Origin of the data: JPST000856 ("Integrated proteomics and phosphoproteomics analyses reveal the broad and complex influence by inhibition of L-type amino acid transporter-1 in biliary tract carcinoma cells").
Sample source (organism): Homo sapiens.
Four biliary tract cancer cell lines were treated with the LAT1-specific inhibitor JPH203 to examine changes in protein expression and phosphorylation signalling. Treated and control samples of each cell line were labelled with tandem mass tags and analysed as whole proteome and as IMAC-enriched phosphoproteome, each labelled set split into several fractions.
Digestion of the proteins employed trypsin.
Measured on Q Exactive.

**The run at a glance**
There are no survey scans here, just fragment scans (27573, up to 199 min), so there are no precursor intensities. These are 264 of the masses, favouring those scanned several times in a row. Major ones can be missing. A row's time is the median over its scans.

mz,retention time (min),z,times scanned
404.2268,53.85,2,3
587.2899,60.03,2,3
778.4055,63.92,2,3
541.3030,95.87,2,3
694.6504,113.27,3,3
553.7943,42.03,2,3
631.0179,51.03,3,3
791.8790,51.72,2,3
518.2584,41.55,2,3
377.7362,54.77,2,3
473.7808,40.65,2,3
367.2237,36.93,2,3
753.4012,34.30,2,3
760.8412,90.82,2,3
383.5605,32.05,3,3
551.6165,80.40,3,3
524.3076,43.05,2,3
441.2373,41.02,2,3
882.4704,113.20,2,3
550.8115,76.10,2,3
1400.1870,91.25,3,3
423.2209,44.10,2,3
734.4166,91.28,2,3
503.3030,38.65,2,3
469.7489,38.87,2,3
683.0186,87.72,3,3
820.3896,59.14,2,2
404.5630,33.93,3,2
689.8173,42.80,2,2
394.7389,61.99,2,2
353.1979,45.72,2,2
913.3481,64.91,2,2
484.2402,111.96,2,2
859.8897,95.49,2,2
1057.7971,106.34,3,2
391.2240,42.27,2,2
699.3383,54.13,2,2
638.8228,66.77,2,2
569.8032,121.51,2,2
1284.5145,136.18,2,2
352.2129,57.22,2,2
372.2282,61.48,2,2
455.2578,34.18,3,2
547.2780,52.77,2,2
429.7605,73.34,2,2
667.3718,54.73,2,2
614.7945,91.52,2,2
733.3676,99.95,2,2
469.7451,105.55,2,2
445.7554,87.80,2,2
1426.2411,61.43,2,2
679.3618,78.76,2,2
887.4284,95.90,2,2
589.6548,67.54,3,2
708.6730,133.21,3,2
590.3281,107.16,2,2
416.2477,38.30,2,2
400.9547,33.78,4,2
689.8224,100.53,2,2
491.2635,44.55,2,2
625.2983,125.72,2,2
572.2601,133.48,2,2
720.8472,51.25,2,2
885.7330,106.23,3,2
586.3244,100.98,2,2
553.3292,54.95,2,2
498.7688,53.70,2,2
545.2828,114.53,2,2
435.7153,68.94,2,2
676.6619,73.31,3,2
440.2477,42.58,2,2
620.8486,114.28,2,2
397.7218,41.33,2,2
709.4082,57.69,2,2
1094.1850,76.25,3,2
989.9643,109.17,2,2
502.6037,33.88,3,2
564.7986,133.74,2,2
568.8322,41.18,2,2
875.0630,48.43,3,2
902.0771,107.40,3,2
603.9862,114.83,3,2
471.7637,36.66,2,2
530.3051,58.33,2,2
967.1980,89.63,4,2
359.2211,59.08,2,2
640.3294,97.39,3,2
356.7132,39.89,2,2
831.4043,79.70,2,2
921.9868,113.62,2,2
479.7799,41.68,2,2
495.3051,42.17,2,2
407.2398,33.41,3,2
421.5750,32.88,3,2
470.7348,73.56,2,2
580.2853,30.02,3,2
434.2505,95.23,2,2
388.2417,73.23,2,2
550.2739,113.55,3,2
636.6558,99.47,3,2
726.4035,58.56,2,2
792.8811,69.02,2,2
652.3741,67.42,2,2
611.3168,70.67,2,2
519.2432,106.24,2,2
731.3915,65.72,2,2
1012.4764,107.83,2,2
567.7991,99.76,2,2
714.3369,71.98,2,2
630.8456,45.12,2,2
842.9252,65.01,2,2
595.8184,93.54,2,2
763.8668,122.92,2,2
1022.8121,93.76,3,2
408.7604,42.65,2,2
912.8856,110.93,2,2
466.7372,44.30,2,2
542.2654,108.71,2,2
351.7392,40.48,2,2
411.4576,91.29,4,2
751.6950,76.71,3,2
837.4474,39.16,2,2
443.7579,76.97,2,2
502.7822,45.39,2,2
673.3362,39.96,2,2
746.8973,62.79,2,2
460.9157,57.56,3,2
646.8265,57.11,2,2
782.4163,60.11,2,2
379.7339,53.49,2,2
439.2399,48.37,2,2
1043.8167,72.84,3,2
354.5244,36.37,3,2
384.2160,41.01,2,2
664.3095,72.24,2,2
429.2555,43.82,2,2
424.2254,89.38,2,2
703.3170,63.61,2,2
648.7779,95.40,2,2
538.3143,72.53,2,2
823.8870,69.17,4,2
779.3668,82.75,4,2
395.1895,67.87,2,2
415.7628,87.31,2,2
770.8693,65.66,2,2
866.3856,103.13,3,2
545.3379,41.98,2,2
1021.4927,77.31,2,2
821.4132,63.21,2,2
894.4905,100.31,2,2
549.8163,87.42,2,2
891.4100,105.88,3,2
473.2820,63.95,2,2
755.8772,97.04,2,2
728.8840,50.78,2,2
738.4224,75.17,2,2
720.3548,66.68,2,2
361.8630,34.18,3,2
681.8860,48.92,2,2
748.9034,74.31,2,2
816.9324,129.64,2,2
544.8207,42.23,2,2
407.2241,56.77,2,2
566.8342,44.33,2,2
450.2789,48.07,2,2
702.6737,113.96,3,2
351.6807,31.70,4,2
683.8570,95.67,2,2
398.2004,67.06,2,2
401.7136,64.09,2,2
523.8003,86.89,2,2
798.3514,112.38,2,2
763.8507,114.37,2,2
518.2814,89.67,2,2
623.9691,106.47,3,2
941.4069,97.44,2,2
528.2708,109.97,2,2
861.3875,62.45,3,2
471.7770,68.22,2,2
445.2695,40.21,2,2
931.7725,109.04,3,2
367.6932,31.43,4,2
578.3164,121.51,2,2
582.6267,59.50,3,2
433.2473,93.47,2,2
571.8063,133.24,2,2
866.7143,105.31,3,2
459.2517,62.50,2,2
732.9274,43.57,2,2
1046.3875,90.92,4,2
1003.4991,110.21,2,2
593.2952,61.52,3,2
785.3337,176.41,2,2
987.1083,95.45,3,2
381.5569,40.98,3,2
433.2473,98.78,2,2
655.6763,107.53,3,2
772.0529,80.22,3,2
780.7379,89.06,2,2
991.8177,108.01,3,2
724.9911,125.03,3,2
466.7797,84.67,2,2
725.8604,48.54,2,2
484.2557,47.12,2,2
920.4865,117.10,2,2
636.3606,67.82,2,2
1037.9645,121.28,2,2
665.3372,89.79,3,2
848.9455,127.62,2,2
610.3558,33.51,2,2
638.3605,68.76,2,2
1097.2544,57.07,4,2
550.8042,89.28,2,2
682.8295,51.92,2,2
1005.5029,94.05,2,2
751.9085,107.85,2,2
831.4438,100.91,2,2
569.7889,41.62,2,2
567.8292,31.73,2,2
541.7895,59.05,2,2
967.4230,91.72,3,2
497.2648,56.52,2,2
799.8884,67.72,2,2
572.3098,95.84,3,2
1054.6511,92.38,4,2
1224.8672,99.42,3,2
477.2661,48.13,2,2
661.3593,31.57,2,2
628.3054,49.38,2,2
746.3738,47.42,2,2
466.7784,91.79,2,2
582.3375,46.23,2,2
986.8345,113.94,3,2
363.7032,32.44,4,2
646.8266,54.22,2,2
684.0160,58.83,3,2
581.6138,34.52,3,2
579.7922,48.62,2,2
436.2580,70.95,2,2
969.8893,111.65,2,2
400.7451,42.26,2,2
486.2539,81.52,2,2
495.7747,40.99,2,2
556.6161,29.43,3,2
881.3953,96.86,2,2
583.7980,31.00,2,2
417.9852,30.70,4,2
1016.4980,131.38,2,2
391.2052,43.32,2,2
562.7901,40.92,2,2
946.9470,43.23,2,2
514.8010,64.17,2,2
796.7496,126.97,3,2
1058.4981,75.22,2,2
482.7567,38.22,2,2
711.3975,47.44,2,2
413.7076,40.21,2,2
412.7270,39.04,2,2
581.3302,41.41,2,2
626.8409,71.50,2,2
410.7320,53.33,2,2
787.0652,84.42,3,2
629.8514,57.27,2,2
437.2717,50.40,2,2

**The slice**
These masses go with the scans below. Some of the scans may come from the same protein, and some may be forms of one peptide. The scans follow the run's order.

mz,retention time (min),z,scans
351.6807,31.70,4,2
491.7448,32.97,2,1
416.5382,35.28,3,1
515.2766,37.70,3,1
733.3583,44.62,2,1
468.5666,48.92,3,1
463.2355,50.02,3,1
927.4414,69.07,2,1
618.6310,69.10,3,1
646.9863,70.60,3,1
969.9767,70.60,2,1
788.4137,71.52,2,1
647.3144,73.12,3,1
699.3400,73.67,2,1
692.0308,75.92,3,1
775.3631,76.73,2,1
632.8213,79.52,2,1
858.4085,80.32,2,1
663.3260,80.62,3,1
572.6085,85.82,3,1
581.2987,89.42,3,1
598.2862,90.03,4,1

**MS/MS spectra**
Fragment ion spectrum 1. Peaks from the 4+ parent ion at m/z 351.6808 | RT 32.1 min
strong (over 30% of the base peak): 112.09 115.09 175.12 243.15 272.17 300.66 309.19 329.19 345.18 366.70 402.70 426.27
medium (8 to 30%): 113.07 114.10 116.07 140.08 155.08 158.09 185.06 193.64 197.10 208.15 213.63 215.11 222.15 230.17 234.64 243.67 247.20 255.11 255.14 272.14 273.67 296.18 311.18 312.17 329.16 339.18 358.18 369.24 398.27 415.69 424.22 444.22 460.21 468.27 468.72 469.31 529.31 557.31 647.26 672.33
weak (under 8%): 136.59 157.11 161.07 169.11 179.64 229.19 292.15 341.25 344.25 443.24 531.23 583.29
Proposed sequence: (tmt)-RGMDDDRGPR (almost certain)
Protein: Eukaryotic translation initiation factor 3 subunit A (EIF3A, Q14152)
Fragment assignments:
| m/z | ion |
|---|---|
| 112.09 | R-17 immonium |
| 136.59 | y2^2 |
| 155.08 | int GP |
| 157.11 | y1-18 |
| 158.09 | y1-17 |
| 175.12 | y1 |
| 193.64 | b1^2 |
| 222.15 | b2^2 |
| 230.17 | intact tag |
| 234.64 | y4-17^2 |
| 243.15 | y4^2 |
| 255.14 | y2-17 |
| 272.14 | int DR |
| 272.17 | y2 |
| 292.15 | y5-17^2 |
| 300.66 | y5^2 |
| 311.18 | y3-18 |
| 312.17 | y3-17 |
| 329.16 | int DRG |
| 329.19 | y3 |
| 345.18 | b4^2 |
| 358.18 | y6^2 |
| 402.70 | b5^2 |
| 415.69 | y7^2 |
| 426.27 | b2-17 |
| 460.21 | b6^2 |
| 468.27 | y4-17 |
| 557.31 | b3-17 |
| 583.29 | y5-17 |
| 672.33 | b4-17 |

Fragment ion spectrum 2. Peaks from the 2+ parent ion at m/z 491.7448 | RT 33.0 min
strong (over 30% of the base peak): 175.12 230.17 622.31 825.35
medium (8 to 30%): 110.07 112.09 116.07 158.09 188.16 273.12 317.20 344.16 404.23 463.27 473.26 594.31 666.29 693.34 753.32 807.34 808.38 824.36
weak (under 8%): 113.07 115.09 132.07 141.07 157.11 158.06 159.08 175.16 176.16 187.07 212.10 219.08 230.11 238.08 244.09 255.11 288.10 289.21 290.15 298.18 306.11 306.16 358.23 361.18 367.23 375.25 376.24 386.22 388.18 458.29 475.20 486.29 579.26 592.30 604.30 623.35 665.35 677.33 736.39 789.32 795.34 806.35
Proposed sequence: (tmt)-SSSMADR (almost certain)
Protein: BAG family molecular chaperone regulator 2 (BAG2, O95816)
Fragment assignments:
| m/z | ion |
|---|---|
| 112.09 | R-17 immonium |
| 157.11 | y1-18 |
| 158.09 | y1-17 |
| 159.08 | int AD-28 |
| 175.12 | y1 |
| 187.07 | int AD |
| 219.08 | int SM |
| 230.17 | intact tag |
| 273.12 | y2-17 |
| 288.10 | int SSM-18 |
| 289.21 | a1 |
| 290.15 | y2 |
| 306.11 | int SSM |
| 317.20 | b1 |
| 344.16 | y3-17 |
| 361.18 | y3 |
| 376.24 | a2 |
| 386.22 | b2-18 |
| 404.23 | b2 |
| 463.27 | a3 |
| 473.26 | b3-18 |
| 475.20 | y4-17 |
| 579.26 | y5 |
| 594.31 | a4 |
| 604.30 | b4-18 |
| 622.31 | b4 |
| 665.35 | a5 |
| 666.29 | y6 |
| 693.34 | b5 |
| 808.38 | b6 |

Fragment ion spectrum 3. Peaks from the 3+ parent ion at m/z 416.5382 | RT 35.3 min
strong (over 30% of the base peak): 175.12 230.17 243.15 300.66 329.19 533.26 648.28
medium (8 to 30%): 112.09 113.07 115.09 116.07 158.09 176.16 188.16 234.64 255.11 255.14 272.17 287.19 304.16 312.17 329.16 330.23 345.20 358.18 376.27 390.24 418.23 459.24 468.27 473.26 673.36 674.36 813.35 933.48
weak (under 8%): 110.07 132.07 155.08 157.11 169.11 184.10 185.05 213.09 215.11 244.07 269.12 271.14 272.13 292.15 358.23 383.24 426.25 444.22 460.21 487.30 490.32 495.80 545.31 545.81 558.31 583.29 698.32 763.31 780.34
Relative to scan 1, the neutral mass is about 156.10 Da lighter. The peaks in common include that scan's y1, y2, y3, y4^2, y5^2 and y6^2.
Proposed sequence: (tmt)-GMDDDRGPR (almost certain)
Protein: Eukaryotic translation initiation factor 3 subunit A (EIF3A, Q14152)
Fragment assignments:
| m/z | ion |
|---|---|
| 112.09 | R-17 immonium |
| 155.08 | int GP |
| 157.11 | y1-18 |
| 158.09 | y1-17 |
| 175.12 | y1 |
| 230.17 | intact tag |
| 234.64 | y4-17^2 |
| 243.15 | y4^2 |
| 255.14 | y2-17 |
| 272.13 | int DR |
| 272.17 | y2 |
| 287.19 | b1 |
| 292.15 | y5-17^2 |
| 300.66 | y5^2 |
| 312.17 | y3-17 |
| 329.16 | int DRG |
| 329.19 | y3 |
| 358.18 | y6^2 |
| 390.24 | a2 |
| 418.23 | b2 |
| 460.21 | b6^2 |
| 468.27 | y4-17 |
| 533.26 | b3 |
| 583.29 | y5-17 |
| 648.28 | b4 |
| 698.32 | y6-17 |
| 763.31 | b5 |
| 813.35 | y7-17 |

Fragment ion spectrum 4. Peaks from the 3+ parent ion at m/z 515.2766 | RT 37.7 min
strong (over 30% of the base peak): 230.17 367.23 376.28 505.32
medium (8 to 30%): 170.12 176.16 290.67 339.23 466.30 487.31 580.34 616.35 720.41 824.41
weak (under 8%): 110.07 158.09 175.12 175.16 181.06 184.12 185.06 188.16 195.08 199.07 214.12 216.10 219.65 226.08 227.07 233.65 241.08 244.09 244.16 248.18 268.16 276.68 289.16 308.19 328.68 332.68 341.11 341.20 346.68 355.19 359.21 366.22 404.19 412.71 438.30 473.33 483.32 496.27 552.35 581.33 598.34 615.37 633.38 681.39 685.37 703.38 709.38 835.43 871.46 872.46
Proposed sequence: (tmt)-HVNEDSQEK(tmt) (almost certain)
Protein: DNA-directed RNA polymerase II subunit RPB1 (POLR2A, P24928)
Fragment assignments:
| m/z | ion |
|---|---|
| 110.07 | H immonium |
| 184.12 | b1^2 |
| 214.12 | int VN |
| 216.10 | int SQ |
| 226.08 | int NE-18 |
| 230.17 | intact tag |
| 233.65 | b2^2 |
| 244.09 | int NE |
| 244.16 | y2-18^2 |
| 290.67 | b3^2 |
| 308.19 | y3-18^2 |
| 339.23 | a1 |
| 346.68 | b4-17^2 |
| 355.19 | b4^2 |
| 367.23 | b1 |
| 376.28 | y1 |
| 404.19 | b5-17^2 |
| 412.71 | b5^2 |
| 438.30 | a2 |
| 466.30 | b2 |
| 487.31 | y2-18 |
| 505.32 | y2 |
| 552.35 | a3 |
| 580.34 | b3 |
| 615.37 | y3-18 |
| 616.35 | y3-17 |
| 633.38 | y3 |
| 681.39 | a4 |
| 703.38 | y4-17 |
| 709.38 | b4 |
| 720.41 | y4 |
| 824.41 | b5 |
| 835.43 | y5 |

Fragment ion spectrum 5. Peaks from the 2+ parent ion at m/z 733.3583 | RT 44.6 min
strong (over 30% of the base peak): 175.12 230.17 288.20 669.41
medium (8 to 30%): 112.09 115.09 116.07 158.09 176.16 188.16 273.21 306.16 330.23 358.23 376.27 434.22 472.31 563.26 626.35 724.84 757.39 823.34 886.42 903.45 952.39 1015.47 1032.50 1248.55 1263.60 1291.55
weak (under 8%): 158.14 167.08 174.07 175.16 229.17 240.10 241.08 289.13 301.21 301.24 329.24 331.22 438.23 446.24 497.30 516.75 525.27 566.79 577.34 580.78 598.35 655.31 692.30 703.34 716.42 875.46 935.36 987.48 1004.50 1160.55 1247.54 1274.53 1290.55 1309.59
Proposed sequence: (tmt)-QREMEEQMR (almost certain)
Protein: Splicing factor, proline- and glutamine-rich (SFPQ, P23246)
Fragment assignments:
| m/z | ion |
|---|---|
| 112.09 | R-17 immonium |
| 158.09 | y1-17 |
| 175.12 | y1 |
| 230.17 | intact tag |
| 289.13 | y2-17 |
| 306.16 | y2 |
| 330.23 | a1 |
| 358.23 | b1 |
| 434.22 | y3 |
| 497.30 | b2-17 |
| 516.75 | b6^2 |
| 563.26 | y4 |
| 580.78 | b7^2 |
| 626.35 | b3-17 |
| 692.30 | y5 |
| 724.84 | prec-17^2 |
| 757.39 | b4-17 |
| 823.34 | y6 |
| 875.46 | a5 |
| 886.42 | b5-17 |
| 903.45 | b5 |
| 935.36 | y7-17 |
| 952.39 | y7 |
| 1004.50 | a6 |
| 1015.47 | b6-17 |
| 1032.50 | b6 |
| 1160.55 | b7 |

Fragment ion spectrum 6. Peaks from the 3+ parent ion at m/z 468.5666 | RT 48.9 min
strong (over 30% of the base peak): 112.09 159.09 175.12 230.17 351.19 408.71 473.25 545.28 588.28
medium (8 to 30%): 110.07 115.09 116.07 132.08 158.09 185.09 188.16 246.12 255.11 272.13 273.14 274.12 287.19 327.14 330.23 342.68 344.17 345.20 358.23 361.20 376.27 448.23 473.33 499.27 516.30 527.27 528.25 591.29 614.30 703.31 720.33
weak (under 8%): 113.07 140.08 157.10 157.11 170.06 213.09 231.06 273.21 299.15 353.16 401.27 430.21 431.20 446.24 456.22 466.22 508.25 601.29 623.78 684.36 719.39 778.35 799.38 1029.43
Proposed sequence: (tmt)-GADDDRPSWR (almost certain)
Protein: Eukaryotic translation initiation factor 3 subunit A (EIF3A, Q14152)
Fragment assignments:
| m/z | ion |
|---|---|
| 112.09 | R-17 immonium |
| 157.10 | int PS-28 |
| 157.11 | y1-18 |
| 158.09 | y1-17 |
| 159.09 | W immonium |
| 175.12 | y1 |
| 185.09 | int PS |
| 230.17 | intact tag |
| 231.06 | int DD |
| 246.12 | int SW-28 |
| 272.13 | int DR |
| 273.14 | y4^2 |
| 274.12 | int SW |
| 287.19 | b1 |
| 330.23 | a2 |
| 342.68 | y5-17^2 |
| 344.17 | y2-17 |
| 351.19 | y5^2 |
| 358.23 | b2 |
| 361.20 | y2 |
| 408.71 | y6^2 |
| 430.21 | b6^2 |
| 431.20 | y3-17 |
| 448.23 | y3 |
| 456.22 | int DRPS |
| 466.22 | y7^2 |
| 473.25 | b3 |
| 527.27 | y4-18 |
| 528.25 | y4-17 |
| 545.28 | y4 |
| 588.28 | b4 |
| 684.36 | y5-17 |
| 703.31 | b5 |
| 799.38 | y6-17 |
| 1029.43 | y8-17 |

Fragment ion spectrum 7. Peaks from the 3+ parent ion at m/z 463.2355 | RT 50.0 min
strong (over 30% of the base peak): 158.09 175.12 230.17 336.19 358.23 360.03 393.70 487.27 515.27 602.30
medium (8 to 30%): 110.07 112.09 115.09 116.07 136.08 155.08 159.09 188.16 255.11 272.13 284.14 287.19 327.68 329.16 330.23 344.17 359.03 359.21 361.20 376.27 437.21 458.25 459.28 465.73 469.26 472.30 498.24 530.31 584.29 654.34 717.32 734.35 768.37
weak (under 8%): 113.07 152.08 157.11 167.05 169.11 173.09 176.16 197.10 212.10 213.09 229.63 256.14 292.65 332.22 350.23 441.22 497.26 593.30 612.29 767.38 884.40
Proposed sequence: (tmt)-GAEDDRGPWR (almost certain)
Protein: Eukaryotic translation initiation factor 3 subunit A (EIF3A, Q14152)
Fragment assignments:
| m/z | ion |
|---|---|
| 112.09 | R-17 immonium |
| 155.08 | int GP |
| 157.11 | y1-18 |
| 158.09 | y1-17 |
| 159.09 | W immonium |
| 175.12 | y1 |
| 229.63 | y3^2 |
| 230.17 | intact tag |
| 256.14 | int PW-28 |
| 272.13 | int DR |
| 284.14 | int PW |
| 287.19 | b1 |
| 327.68 | y5-17^2 |
| 329.16 | int DRG |
| 330.23 | a2 |
| 336.19 | y5^2 |
| 344.17 | y2-17 |
| 358.23 | b2 |
| 361.20 | y2 |
| 393.70 | y6^2 |
| 437.21 | b6^2 |
| 441.22 | y3-17 |
| 458.25 | y3 |
| 459.28 | a3 |
| 465.73 | b7^2 |
| 469.26 | b3-18 |
| 487.27 | b3 |
| 497.26 | y4-18 |
| 498.24 | y4-17 |
| 515.27 | y4 |
| 584.29 | b4-18 |
| 602.30 | b4 |
| 654.34 | y5-17 |
| 717.32 | b5 |
| 884.40 | y7-17 |

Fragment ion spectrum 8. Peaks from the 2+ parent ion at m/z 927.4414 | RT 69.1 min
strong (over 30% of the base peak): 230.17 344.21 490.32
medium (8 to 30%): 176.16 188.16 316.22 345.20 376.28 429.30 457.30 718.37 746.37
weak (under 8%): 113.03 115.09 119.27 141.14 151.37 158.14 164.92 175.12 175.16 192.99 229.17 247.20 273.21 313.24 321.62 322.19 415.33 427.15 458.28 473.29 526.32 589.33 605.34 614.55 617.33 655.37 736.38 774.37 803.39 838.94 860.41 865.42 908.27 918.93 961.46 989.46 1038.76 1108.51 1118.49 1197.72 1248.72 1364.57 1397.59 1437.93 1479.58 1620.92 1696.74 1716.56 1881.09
Proposed sequence: (tmt)-NIC(cam)EGGEEMDNK(tmt) (almost certain)
Protein: DNA-directed RNA polymerase II subunit RPB1 (POLR2A, P24928)
Fragment assignments:
| m/z | ion |
|---|---|
| 230.17 | intact tag |
| 316.22 | a1 |
| 344.21 | b1 |
| 376.28 | y1 |
| 429.30 | a2 |
| 457.30 | b2 |
| 473.29 | y2-17 |
| 490.32 | y2 |
| 589.33 | a3 |
| 605.34 | y3 |
| 617.33 | b3 |
| 718.37 | y4-18 |
| 736.38 | y4 |
| 746.37 | b4 |
| 803.39 | b5 |
| 860.41 | b6 |
| 865.42 | y5 |
| 918.93 | prec-17^2 |
| 961.46 | a7 |
| 989.46 | b7 |
| 1108.51 | y8 |
| 1118.49 | b8 |
| 1364.57 | b10 |
| 1397.59 | y10 |

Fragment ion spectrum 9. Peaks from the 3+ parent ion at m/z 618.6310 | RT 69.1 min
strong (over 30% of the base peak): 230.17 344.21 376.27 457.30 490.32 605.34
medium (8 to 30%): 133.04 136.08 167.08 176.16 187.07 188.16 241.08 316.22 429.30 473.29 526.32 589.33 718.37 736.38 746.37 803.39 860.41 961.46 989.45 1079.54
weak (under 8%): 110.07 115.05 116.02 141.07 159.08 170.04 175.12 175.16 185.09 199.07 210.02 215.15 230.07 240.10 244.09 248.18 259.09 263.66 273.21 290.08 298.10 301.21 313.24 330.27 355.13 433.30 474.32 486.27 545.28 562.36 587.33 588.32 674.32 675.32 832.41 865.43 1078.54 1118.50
Same neutral mass as scan 8, at another charge and at about the same time. Recurring here: that scan's b6, b7, b8, y1, y2, y3, y4 and y5.
Proposed sequence: (tmt)-NIC(cam)EGGEEMDNK(tmt) (almost certain)
Protein: DNA-directed RNA polymerase II subunit RPB1 (POLR2A, P24928)
Fragment assignments:
| m/z | ion |
|---|---|
| 115.05 | int GG |
| 133.04 | C(cam) immonium |
| 159.08 | int EG-28 |
| 187.07 | int EG |
| 230.17 | intact tag |
| 241.08 | int EE-18 |
| 244.09 | int EGG |
| 259.09 | int EE |
| 290.08 | int C(cam)E |
| 316.22 | a1 |
| 344.21 | b1 |
| 376.27 | y1 |
| 429.30 | a2 |
| 457.30 | b2 |
| 473.29 | y2-17 |
| 490.32 | y2 |
| 587.33 | y3-18 |
| 588.32 | y3-17 |
| 589.33 | a3 |
| 605.34 | y3 |
| 718.37 | y4-18 |
| 736.38 | y4 |
| 746.37 | b4 |
| 803.39 | b5 |
| 832.41 | a6 |
| 860.41 | b6 |
| 865.43 | y5 |
| 961.46 | a7 |
| 989.45 | b7 |
| 1118.50 | b8 |

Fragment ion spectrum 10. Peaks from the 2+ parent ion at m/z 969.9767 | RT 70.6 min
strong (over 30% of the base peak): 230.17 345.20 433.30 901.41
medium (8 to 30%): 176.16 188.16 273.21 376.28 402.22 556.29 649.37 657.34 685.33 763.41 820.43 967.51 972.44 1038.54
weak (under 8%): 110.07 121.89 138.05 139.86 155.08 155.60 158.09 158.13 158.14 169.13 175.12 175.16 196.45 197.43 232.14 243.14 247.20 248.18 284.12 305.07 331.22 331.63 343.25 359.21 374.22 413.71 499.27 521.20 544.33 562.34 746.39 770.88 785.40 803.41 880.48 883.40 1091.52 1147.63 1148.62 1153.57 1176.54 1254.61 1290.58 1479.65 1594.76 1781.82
Proposed sequence: (tmt)-DGPGETDAFGNSEGK(tmt) (almost certain)
Protein: Glutaminase kidney isoform, mitochondrial (GLS, O94925)
Fragment assignments:
| m/z | ion |
|---|---|
| 155.08 | int GP |
| 230.17 | intact tag |
| 284.12 | int PGE |
| 345.20 | b1 |
| 374.22 | a2 |
| 376.28 | y1 |
| 402.22 | b2 |
| 433.30 | y2 |
| 499.27 | b3 |
| 544.33 | y3-18 |
| 556.29 | b4 |
| 562.34 | y3 |
| 649.37 | y4 |
| 657.34 | a5 |
| 685.33 | b5 |
| 746.39 | y5-17 |
| 763.41 | y5 |
| 803.41 | y6-17 |
| 820.43 | y6 |
| 883.40 | b7-18 |
| 901.41 | b7 |
| 967.51 | y7 |
| 972.44 | b8 |
| 1038.54 | y8 |
| 1153.57 | y9 |
| 1176.54 | b10 |
| 1254.61 | y10 |
| 1290.58 | b11 |
| 1594.76 | y14 |

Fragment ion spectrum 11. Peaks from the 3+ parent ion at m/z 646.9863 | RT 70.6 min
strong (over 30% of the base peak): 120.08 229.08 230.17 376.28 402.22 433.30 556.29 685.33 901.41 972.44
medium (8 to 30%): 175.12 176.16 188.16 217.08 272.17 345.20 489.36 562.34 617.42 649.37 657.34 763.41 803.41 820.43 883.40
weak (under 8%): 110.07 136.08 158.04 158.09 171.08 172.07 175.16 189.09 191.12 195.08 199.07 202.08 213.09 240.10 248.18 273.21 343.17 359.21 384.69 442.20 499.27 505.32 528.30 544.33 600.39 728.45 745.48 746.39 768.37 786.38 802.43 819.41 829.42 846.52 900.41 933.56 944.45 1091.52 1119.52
The same neutral mass as scan 10, in a different charge state and at about the same time. The peaks in common include that scan's b7, b8, y1, y2, y3, y4, y5 and y6.
Proposed sequence: (tmt)-DGPGETDAFGNSEGK(tmt) (almost certain)
Protein: Glutaminase kidney isoform, mitochondrial (GLS, O94925)
Fragment assignments:
| m/z | ion |
|---|---|
| 120.08 | F immonium |
| 172.07 | int GN |
| 189.09 | int TD-28 |
| 199.07 | int TD-18 |
| 202.08 | int NS |
| 217.08 | int TD |
| 230.17 | intact tag |
| 345.20 | b1 |
| 376.28 | y1 |
| 402.22 | b2 |
| 433.30 | y2 |
| 499.27 | b3 |
| 528.30 | a4 |
| 544.33 | y3-18 |
| 556.29 | b4 |
| 562.34 | y3 |
| 649.37 | y4 |
| 657.34 | a5 |
| 685.33 | b5 |
| 746.39 | y5-17 |
| 763.41 | y5 |
| 768.37 | b6-18 |
| 786.38 | b6 |
| 802.43 | y6-18 |
| 803.41 | y6-17 |
| 820.43 | y6 |
| 883.40 | b7-18 |
| 901.41 | b7 |
| 944.45 | a8 |
| 972.44 | b8 |
| 1091.52 | a9 |
| 1119.52 | b9 |

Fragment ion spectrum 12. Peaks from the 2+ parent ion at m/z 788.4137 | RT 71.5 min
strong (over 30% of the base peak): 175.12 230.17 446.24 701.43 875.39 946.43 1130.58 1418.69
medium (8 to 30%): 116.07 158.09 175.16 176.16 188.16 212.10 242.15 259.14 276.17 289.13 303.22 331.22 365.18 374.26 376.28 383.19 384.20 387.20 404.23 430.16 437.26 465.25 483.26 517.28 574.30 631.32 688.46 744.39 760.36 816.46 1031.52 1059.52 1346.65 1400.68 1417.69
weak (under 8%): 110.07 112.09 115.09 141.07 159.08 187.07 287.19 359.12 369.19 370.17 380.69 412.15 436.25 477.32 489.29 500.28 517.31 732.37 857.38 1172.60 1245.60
Proposed sequence: (tmt)-TDAGGEDAILQTR (almost certain)
Protein: Ubiquitin-like-conjugating enzyme ATG3 (ATG3, Q9NT62)
Fragment assignments:
| m/z | ion |
|---|---|
| 112.09 | R-17 immonium |
| 158.09 | y1-17 |
| 159.08 | int DA-28 |
| 175.12 | y1 |
| 187.07 | int DA |
| 230.17 | intact tag |
| 242.15 | int LQ |
| 259.14 | y2-17 |
| 276.17 | y2 |
| 303.22 | a1 |
| 331.22 | b1 |
| 359.12 | int GGED |
| 387.20 | y3-17 |
| 404.23 | y3 |
| 446.24 | b2 |
| 489.29 | a3 |
| 500.28 | y4-17 |
| 517.28 | b3 |
| 517.31 | y4 |
| 574.30 | b4 |
| 631.32 | b5 |
| 701.43 | y6 |
| 732.37 | a6 |
| 760.36 | b6 |
| 816.46 | y7 |
| 857.38 | b7-18 |
| 875.39 | b7 |
| 946.43 | b8 |
| 1031.52 | a9 |
| 1059.52 | b9 |
| 1130.58 | y11 |
| 1172.60 | b10 |
| 1245.60 | y12 |

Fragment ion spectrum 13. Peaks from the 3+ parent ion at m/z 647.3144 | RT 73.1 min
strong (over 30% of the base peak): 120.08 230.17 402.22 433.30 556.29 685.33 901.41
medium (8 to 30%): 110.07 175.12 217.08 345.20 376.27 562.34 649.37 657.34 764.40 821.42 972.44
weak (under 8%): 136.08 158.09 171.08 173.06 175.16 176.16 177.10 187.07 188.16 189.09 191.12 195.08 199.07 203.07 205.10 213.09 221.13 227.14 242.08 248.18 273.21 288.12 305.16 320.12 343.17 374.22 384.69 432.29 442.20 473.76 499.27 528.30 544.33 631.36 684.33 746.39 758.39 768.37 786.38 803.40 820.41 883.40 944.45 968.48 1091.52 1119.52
Relative to scan 10, the neutral mass is about 0.98 Da heavier. Recurring here: that scan's b4, b5, b7, b8, y1, y2, y3 and y4. Shifted by that mass: that scan's y5 to 764.40, y6 to 821.42, y7 to 968.48.
Proposed sequence: (tmt)-DGPGETDAFGN(deam)SEGK(tmt) (almost certain)
Protein: Glutaminase kidney isoform, mitochondrial (GLS, O94925)
Fragment assignments:
| m/z | ion |
|---|---|
| 120.08 | F immonium |
| 173.06 | int GN(deam) |
| 177.10 | int FG-28 |
| 187.07 | int GE |
| 189.09 | int TD-28 |
| 199.07 | int TD-18 |
| 203.07 | int N(deam)S |
| 205.10 | int FG |
| 217.08 | int TD |
| 230.17 | intact tag |
| 288.12 | int GET |
| 320.12 | int FGN(deam) |
| 345.20 | b1 |
| 374.22 | a2 |
| 376.27 | y1 |
| 402.22 | b2 |
| 433.30 | y2 |
| 499.27 | b3 |
| 528.30 | a4 |
| 544.33 | y3-18 |
| 556.29 | b4 |
| 562.34 | y3 |
| 631.36 | y4-18 |
| 649.37 | y4 |
| 657.34 | a5 |
| 685.33 | b5 |
| 746.39 | y5-18 |
| 758.39 | a6 |
| 764.40 | y5 |
| 768.37 | b6-18 |
| 786.38 | b6 |
| 803.40 | y6-18 |
| 821.42 | y6 |
| 883.40 | b7-18 |
| 901.41 | b7 |
| 944.45 | a8 |
| 968.48 | y7 |
| 972.44 | b8 |
| 1091.52 | a9 |
| 1119.52 | b9 |

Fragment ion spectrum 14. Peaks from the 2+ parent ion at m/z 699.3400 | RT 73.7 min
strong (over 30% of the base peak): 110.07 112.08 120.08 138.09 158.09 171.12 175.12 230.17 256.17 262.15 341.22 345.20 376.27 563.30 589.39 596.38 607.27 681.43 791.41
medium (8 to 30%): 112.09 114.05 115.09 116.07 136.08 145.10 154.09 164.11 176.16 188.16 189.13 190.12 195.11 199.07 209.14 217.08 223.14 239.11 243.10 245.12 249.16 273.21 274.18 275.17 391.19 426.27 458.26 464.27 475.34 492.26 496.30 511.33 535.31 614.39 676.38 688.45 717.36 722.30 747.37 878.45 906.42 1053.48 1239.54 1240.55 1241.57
Proposed sequence: (tmt)-DFALDSEESR (almost certain)
Protein: CCR4-NOT transcription complex subunit 1 (CNOT1, A5YKK6)
Fragment assignments:
| m/z | ion |
|---|---|
| 112.09 | R-17 immonium |
| 120.08 | F immonium |
| 158.09 | y1-17 |
| 175.12 | y1 |
| 230.17 | intact tag |
| 245.12 | y2-17 |
| 262.15 | y2 |
| 345.20 | b1 |
| 391.19 | y3 |
| 464.27 | a2 |
| 492.26 | b2 |
| 535.31 | a3 |
| 563.30 | b3 |
| 607.27 | y5 |
| 676.38 | b4 |
| 722.30 | y6 |
| 791.41 | b5 |
| 878.45 | b6 |
| 906.42 | y8 |
| 1053.48 | y9 |

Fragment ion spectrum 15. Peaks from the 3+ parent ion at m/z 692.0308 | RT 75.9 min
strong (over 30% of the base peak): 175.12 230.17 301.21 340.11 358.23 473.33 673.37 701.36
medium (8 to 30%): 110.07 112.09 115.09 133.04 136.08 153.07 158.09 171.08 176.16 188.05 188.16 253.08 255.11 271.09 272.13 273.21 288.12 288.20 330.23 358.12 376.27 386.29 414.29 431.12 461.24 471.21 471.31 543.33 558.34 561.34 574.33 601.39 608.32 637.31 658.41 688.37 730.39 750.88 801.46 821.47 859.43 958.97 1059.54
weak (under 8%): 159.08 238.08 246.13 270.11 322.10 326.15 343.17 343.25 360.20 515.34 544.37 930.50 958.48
Proposed sequence: (tmt)-QISDGEREELNLTANR (almost certain)
Protein: BAG family molecular chaperone regulator 2 (BAG2, O95816)
Fragment assignments:
| m/z | ion |
|---|---|
| 112.09 | R-17 immonium |
| 158.09 | y1-17 |
| 175.12 | y1 |
| 230.17 | intact tag |
| 272.13 | y2-17 |
| 330.23 | a1 |
| 343.17 | y3-17 |
| 358.23 | b1 |
| 360.20 | y3 |
| 461.24 | y4 |
| 471.31 | b2 |
| 558.34 | b3 |
| 574.33 | y5 |
| 608.32 | y10^2 |
| 637.31 | b9^2 |
| 673.37 | b4 |
| 688.37 | y6 |
| 701.36 | y12^2 |
| 730.39 | b5 |
| 750.88 | b11^2 |
| 801.46 | y7 |
| 859.43 | b6 |
| 930.50 | y8 |
| 1059.54 | y9 |

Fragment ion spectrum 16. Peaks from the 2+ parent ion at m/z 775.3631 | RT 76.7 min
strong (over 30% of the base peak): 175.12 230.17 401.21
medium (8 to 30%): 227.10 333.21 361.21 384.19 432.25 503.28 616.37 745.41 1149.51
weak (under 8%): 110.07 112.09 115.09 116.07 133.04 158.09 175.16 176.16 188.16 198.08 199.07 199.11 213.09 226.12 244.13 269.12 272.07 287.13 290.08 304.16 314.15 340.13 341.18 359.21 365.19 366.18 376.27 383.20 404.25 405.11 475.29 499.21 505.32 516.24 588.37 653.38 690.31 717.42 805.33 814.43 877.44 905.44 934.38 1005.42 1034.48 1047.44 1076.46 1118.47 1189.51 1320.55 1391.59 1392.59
Proposed sequence: (tmt)-MAALEC(cam)EDPER (almost certain)
Protein: Leukocyte receptor cluster member 8 (LENG8, Q96PV6)
Fragment assignments:
| m/z | ion |
|---|---|
| 112.09 | R-17 immonium |
| 133.04 | C(cam) immonium |
| 158.09 | y1-17 |
| 175.12 | y1 |
| 199.11 | int PE-28 |
| 213.09 | int DP |
| 227.10 | int PE |
| 230.17 | intact tag |
| 272.07 | int EC(cam)-18 |
| 287.13 | y2-17 |
| 290.08 | int EC(cam) |
| 304.16 | y2 |
| 333.21 | a1 |
| 361.21 | b1 |
| 383.20 | y3-18 |
| 384.19 | y3-17 |
| 401.21 | y3 |
| 404.25 | a2 |
| 405.11 | int C(cam)ED |
| 432.25 | b2 |
| 475.29 | a3 |
| 499.21 | y4-17 |
| 503.28 | b3 |
| 516.24 | y4 |
| 588.37 | a4 |
| 616.37 | b4 |
| 717.42 | a5 |
| 745.41 | b5 |
| 877.44 | a6 |
| 905.44 | b6 |
| 1034.48 | b7 |
| 1047.44 | y8 |
| 1118.47 | y9 |
| 1149.51 | b8 |
| 1189.51 | y10 |

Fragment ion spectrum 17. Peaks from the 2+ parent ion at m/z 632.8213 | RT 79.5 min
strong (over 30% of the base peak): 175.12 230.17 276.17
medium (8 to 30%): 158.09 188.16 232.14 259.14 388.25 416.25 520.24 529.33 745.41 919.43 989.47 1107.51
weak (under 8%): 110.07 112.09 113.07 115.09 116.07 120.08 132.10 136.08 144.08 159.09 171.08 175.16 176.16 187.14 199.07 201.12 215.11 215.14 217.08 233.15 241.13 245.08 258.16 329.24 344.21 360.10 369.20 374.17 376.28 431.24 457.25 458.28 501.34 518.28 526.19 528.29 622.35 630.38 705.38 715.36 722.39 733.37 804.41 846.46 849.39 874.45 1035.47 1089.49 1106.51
Proposed sequence: (tmt)-WLTDEDTR (almost certain)
Protein: Protein OS-9 (OS9, Q13438)
Fragment assignments:
| m/z | ion |
|---|---|
| 112.09 | R-17 immonium |
| 158.09 | y1-17 |
| 159.09 | W immonium |
| 175.12 | y1 |
| 187.14 | int LT-28 |
| 199.07 | int TD-18 |
| 215.14 | int LT |
| 217.08 | int TD |
| 230.17 | intact tag |
| 245.08 | int DE |
| 258.16 | y2-18 |
| 259.14 | y2-17 |
| 276.17 | y2 |
| 360.10 | int DED |
| 374.17 | y3-17 |
| 388.25 | a1 |
| 416.25 | b1 |
| 501.34 | a2 |
| 520.24 | y4 |
| 529.33 | b2 |
| 630.38 | b3 |
| 745.41 | b4 |
| 846.46 | a5 |
| 849.39 | y7 |
| 874.45 | b5 |
| 989.47 | b6 |

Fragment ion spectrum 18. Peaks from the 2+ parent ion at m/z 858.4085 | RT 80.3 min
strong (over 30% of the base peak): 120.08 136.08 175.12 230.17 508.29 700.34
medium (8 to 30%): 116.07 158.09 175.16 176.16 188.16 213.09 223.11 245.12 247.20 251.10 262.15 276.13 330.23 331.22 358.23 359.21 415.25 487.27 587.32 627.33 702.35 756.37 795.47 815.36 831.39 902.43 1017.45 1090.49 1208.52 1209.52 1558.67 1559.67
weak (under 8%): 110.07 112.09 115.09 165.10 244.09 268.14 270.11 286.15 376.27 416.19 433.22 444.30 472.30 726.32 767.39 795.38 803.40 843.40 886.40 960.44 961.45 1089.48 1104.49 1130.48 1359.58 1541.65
Proposed sequence: (tmt)-EIDDEANSYFQR (almost certain)
Protein: CCR4-NOT transcription complex subunit 1 (CNOT1, A5YKK6)
Fragment assignments:
| m/z | ion |
|---|---|
| 112.09 | R-17 immonium |
| 120.08 | F immonium |
| 136.08 | Y immonium |
| 158.09 | y1-17 |
| 175.12 | y1 |
| 230.17 | intact tag |
| 286.15 | y2-17 |
| 331.22 | a1 |
| 359.21 | b1 |
| 433.22 | y3-17 |
| 444.30 | a2 |
| 472.30 | b2 |
| 587.32 | b3 |
| 700.34 | y5 |
| 702.35 | b4 |
| 803.40 | a5 |
| 831.39 | b5 |
| 902.43 | b6 |

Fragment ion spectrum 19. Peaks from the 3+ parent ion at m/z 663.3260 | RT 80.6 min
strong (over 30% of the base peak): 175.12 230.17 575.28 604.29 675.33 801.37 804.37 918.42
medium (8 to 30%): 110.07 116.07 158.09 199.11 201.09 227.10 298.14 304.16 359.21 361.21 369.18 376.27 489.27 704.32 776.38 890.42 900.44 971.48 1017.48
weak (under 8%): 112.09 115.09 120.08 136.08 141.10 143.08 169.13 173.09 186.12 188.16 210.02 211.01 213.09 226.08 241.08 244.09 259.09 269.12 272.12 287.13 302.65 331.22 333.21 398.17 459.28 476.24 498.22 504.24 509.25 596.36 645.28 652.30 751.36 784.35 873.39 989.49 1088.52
Proposed sequence: (tmt)-MQDAENVAVPEAAEER (almost certain)
Protein: Eukaryotic translation initiation factor 3 subunit B (EIF3B, P55884)
Fragment assignments:
| m/z | ion |
|---|---|
| 112.09 | R-17 immonium |
| 115.09 | int AA-28 |
| 143.08 | int AA |
| 158.09 | y1-17 |
| 173.09 | int AE-28 |
| 175.12 | y1 |
| 199.11 | int PE-28 |
| 201.09 | int AE |
| 227.10 | int PE |
| 230.17 | intact tag |
| 241.08 | int EE-18 |
| 244.09 | int QD |
| 259.09 | int EE |
| 272.12 | int EAA |
| 287.13 | y2-17 |
| 298.14 | int PEA |
| 304.16 | y2 |
| 333.21 | a1 |
| 361.21 | b1 |
| 369.18 | int PEAA |
| 489.27 | b2 |
| 498.22 | int PEAAE |
| 504.24 | y4 |
| 575.28 | y5 |
| 604.29 | b3 |
| 675.33 | b4 |
| 704.32 | y6 |
| 776.38 | a5 |
| 784.35 | y7-17 |
| 801.37 | y7 |
| 804.37 | b5 |
| 890.42 | a6 |
| 900.44 | y8 |
| 918.42 | b6 |
| 971.48 | y9 |
| 989.49 | a7 |
| 1017.48 | b7 |
| 1088.52 | b8 |

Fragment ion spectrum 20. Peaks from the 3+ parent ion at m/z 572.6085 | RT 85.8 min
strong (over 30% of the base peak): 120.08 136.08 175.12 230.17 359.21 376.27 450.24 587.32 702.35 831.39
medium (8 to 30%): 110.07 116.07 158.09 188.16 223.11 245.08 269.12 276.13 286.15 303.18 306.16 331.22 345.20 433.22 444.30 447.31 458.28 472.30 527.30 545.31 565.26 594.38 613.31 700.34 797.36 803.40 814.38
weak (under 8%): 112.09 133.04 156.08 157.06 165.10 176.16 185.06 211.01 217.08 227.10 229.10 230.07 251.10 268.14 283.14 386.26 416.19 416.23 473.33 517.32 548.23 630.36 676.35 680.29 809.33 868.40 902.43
The same neutral mass as scan 18, at another charge, but 6 min later. Shared peaks include that scan's b1, b2, b3, b4, b5, b6, y1 and y5.
Proposed sequence: (tmt)-EIDDEANSYFQR (almost certain)
Protein: CCR4-NOT transcription complex subunit 1 (CNOT1, A5YKK6)
Fragment assignments:
| m/z | ion |
|---|---|
| 112.09 | R-17 immonium |
| 120.08 | F immonium |
| 136.08 | Y immonium |
| 158.09 | y1-17 |
| 175.12 | y1 |
| 217.08 | int DE-28 |
| 223.11 | int SY-28 |
| 230.17 | intact tag |
| 245.08 | int DE |
| 251.10 | int SY |
| 276.13 | int FQ |
| 286.15 | y2-17 |
| 303.18 | y2 |
| 331.22 | a1 |
| 359.21 | b1 |
| 433.22 | y3-17 |
| 444.30 | a2 |
| 450.24 | y3 |
| 472.30 | b2 |
| 587.32 | b3 |
| 613.31 | y4 |
| 700.34 | y5 |
| 702.35 | b4 |
| 797.36 | y6-17 |
| 803.40 | a5 |
| 814.38 | y6 |
| 831.39 | b5 |
| 868.40 | y7-17 |
| 902.43 | b6 |

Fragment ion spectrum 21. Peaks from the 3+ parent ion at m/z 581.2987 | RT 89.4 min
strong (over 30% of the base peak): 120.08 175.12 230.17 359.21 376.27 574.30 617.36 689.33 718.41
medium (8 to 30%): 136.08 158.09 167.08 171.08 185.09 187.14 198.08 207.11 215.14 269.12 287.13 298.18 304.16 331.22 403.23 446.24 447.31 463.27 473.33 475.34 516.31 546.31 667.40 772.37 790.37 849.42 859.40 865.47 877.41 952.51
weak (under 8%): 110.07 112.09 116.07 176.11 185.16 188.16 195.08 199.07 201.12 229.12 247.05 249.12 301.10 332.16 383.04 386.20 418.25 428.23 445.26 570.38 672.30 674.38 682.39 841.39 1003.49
Proposed sequence: (tmt)-ESQDTSFTTLVER (almost certain)
Protein: Glutamine--fructose-6-phosphate aminotransferase [isomerizing] 1 (GFPT1, Q06210)
Fragment assignments:
| m/z | ion |
|---|---|
| 112.09 | R-17 immonium |
| 120.08 | F immonium |
| 158.09 | y1-17 |
| 175.12 | y1 |
| 187.14 | int TL-28 |
| 201.12 | int VE-28 |
| 215.14 | int TL |
| 229.12 | int VE |
| 230.17 | intact tag |
| 249.12 | int FT |
| 287.13 | y2-17 |
| 304.16 | y2 |
| 331.22 | a1 |
| 359.21 | b1 |
| 386.20 | y3-17 |
| 403.23 | y3 |
| 418.25 | a2 |
| 428.23 | b2-18 |
| 446.24 | b2 |
| 516.31 | y4 |
| 546.31 | a3 |
| 574.30 | b3 |
| 617.36 | y5 |
| 672.30 | b4-17 |
| 689.33 | b4 |
| 718.41 | y6 |
| 772.37 | b5-18 |
| 790.37 | b5 |
| 849.42 | a6 |
| 859.40 | b6-18 |
| 865.47 | y7 |
| 877.41 | b6 |
| 952.51 | y8 |

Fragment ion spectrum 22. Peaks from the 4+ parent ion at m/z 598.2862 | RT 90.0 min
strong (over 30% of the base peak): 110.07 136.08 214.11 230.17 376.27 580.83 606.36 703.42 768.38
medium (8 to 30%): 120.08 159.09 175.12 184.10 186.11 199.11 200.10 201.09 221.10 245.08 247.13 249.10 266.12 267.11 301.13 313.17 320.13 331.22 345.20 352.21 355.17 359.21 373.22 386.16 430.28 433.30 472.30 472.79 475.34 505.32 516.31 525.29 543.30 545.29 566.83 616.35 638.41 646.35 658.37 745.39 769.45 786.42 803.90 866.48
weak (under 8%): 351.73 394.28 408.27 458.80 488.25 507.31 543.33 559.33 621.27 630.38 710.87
Proposed sequence: (tmt)-DK(tmt)LESEMEDAYHEHQA (almost certain)
Protein: Splicing factor, proline- and glutamine-rich (SFPQ, P23246)
Fragment assignments:
| m/z | ion |
|---|---|
| 110.07 | H immonium |
| 136.08 | Y immonium |
| 200.10 | y2-18 |
| 201.09 | y2-17 |
| 230.17 | intact tag |
| 345.20 | b1 |
| 351.73 | b2^2 |
| 355.17 | y3 |
| 408.27 | b3^2 |
| 472.79 | b4^2 |
| 507.31 | b5-18^2 |
| 516.31 | b5^2 |
| 580.83 | b6^2 |
| 621.27 | y5 |
| 646.35 | b7^2 |
| 710.87 | b8^2 |
| 768.38 | b9^2 |
| 803.90 | b10^2 |

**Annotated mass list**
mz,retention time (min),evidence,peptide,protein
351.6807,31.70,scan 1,(tmt)-RGMDDDRGPR,EIF3A
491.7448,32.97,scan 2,(tmt)-SSSMADR,BAG2
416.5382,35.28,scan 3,(tmt)-GMDDDRGPR,EIF3A
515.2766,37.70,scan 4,(tmt)-HVNEDSQEK(tmt),POLR2A
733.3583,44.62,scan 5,(tmt)-QREMEEQMR,SFPQ
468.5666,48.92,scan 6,(tmt)-GADDDRPSWR,EIF3A
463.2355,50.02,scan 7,(tmt)-GAEDDRGPWR,EIF3A
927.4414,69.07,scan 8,(tmt)-NIC(cam)EGGEEMDNK(tmt),POLR2A
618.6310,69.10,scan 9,(tmt)-NIC(cam)EGGEEMDNK(tmt),POLR2A
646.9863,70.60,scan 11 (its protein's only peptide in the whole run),(tmt)-DGPGETDAFGNSEGK(tmt),GLS (rests on one peptide)
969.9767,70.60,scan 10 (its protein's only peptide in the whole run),(tmt)-DGPGETDAFGNSEGK(tmt),GLS (rests on one peptide)
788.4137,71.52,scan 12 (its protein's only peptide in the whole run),(tmt)-TDAGGEDAILQTR,ATG3 (rests on one peptide)
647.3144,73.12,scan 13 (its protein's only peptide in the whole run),(tmt)-DGPGETDAFGN(deam)SEGK(tmt),GLS (rests on one peptide)
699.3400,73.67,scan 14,(tmt)-DFALDSEESR,CNOT1
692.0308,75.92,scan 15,(tmt)-QISDGEREELNLTANR,BAG2
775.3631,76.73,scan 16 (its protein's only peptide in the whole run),(tmt)-MAALEC(cam)EDPER,LENG8 (rests on one peptide)
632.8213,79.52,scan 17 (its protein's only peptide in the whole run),(tmt)-WLTDEDTR,OS9 (rests on one peptide)
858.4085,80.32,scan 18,(tmt)-EIDDEANSYFQR,CNOT1
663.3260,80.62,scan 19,(tmt)-MQDAENVAVPEAAEER,EIF3B
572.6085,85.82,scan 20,(tmt)-EIDDEANSYFQR,CNOT1
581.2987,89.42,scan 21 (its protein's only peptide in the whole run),(tmt)-ESQDTSFTTLVER,GFPT1 (rests on one peptide)
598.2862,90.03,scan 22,(tmt)-DK(tmt)LESEMEDAYHEHQA,SFPQ

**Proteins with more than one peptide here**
- Scans 1, 3, 6 and 7: 4 peptides of Eukaryotic translation initiation factor 3 subunit A (EIF3A, Q14152). These scans cover residues 960-969, 981-990 and 1132-1141 of its 1382 residues.
- Scans 2 and 15: 2 peptides of BAG family molecular chaperone regulator 2 (BAG2, O95816). These scans cover residues 18-24 and 71-86 of its 211 residues.
- Scans 4, 8 and 9: 2 peptides of DNA-directed RNA polymerase II subunit RPB1 (POLR2A, P24928). These scans cover residues 152-163 and 204-212 of its 1970 residues.
- Scans 5 and 22: 2 peptides of Splicing factor, proline- and glutamine-rich (SFPQ, P23246). These scans cover residues 517-532 and 582-590 of its 707 residues.
- Scans 14, 18 and 20: 2 peptides of CCR4-NOT transcription complex subunit 1 (CNOT1, A5YKK6). These scans cover residues 843-854 and 1427-1436 of its 2376 residues.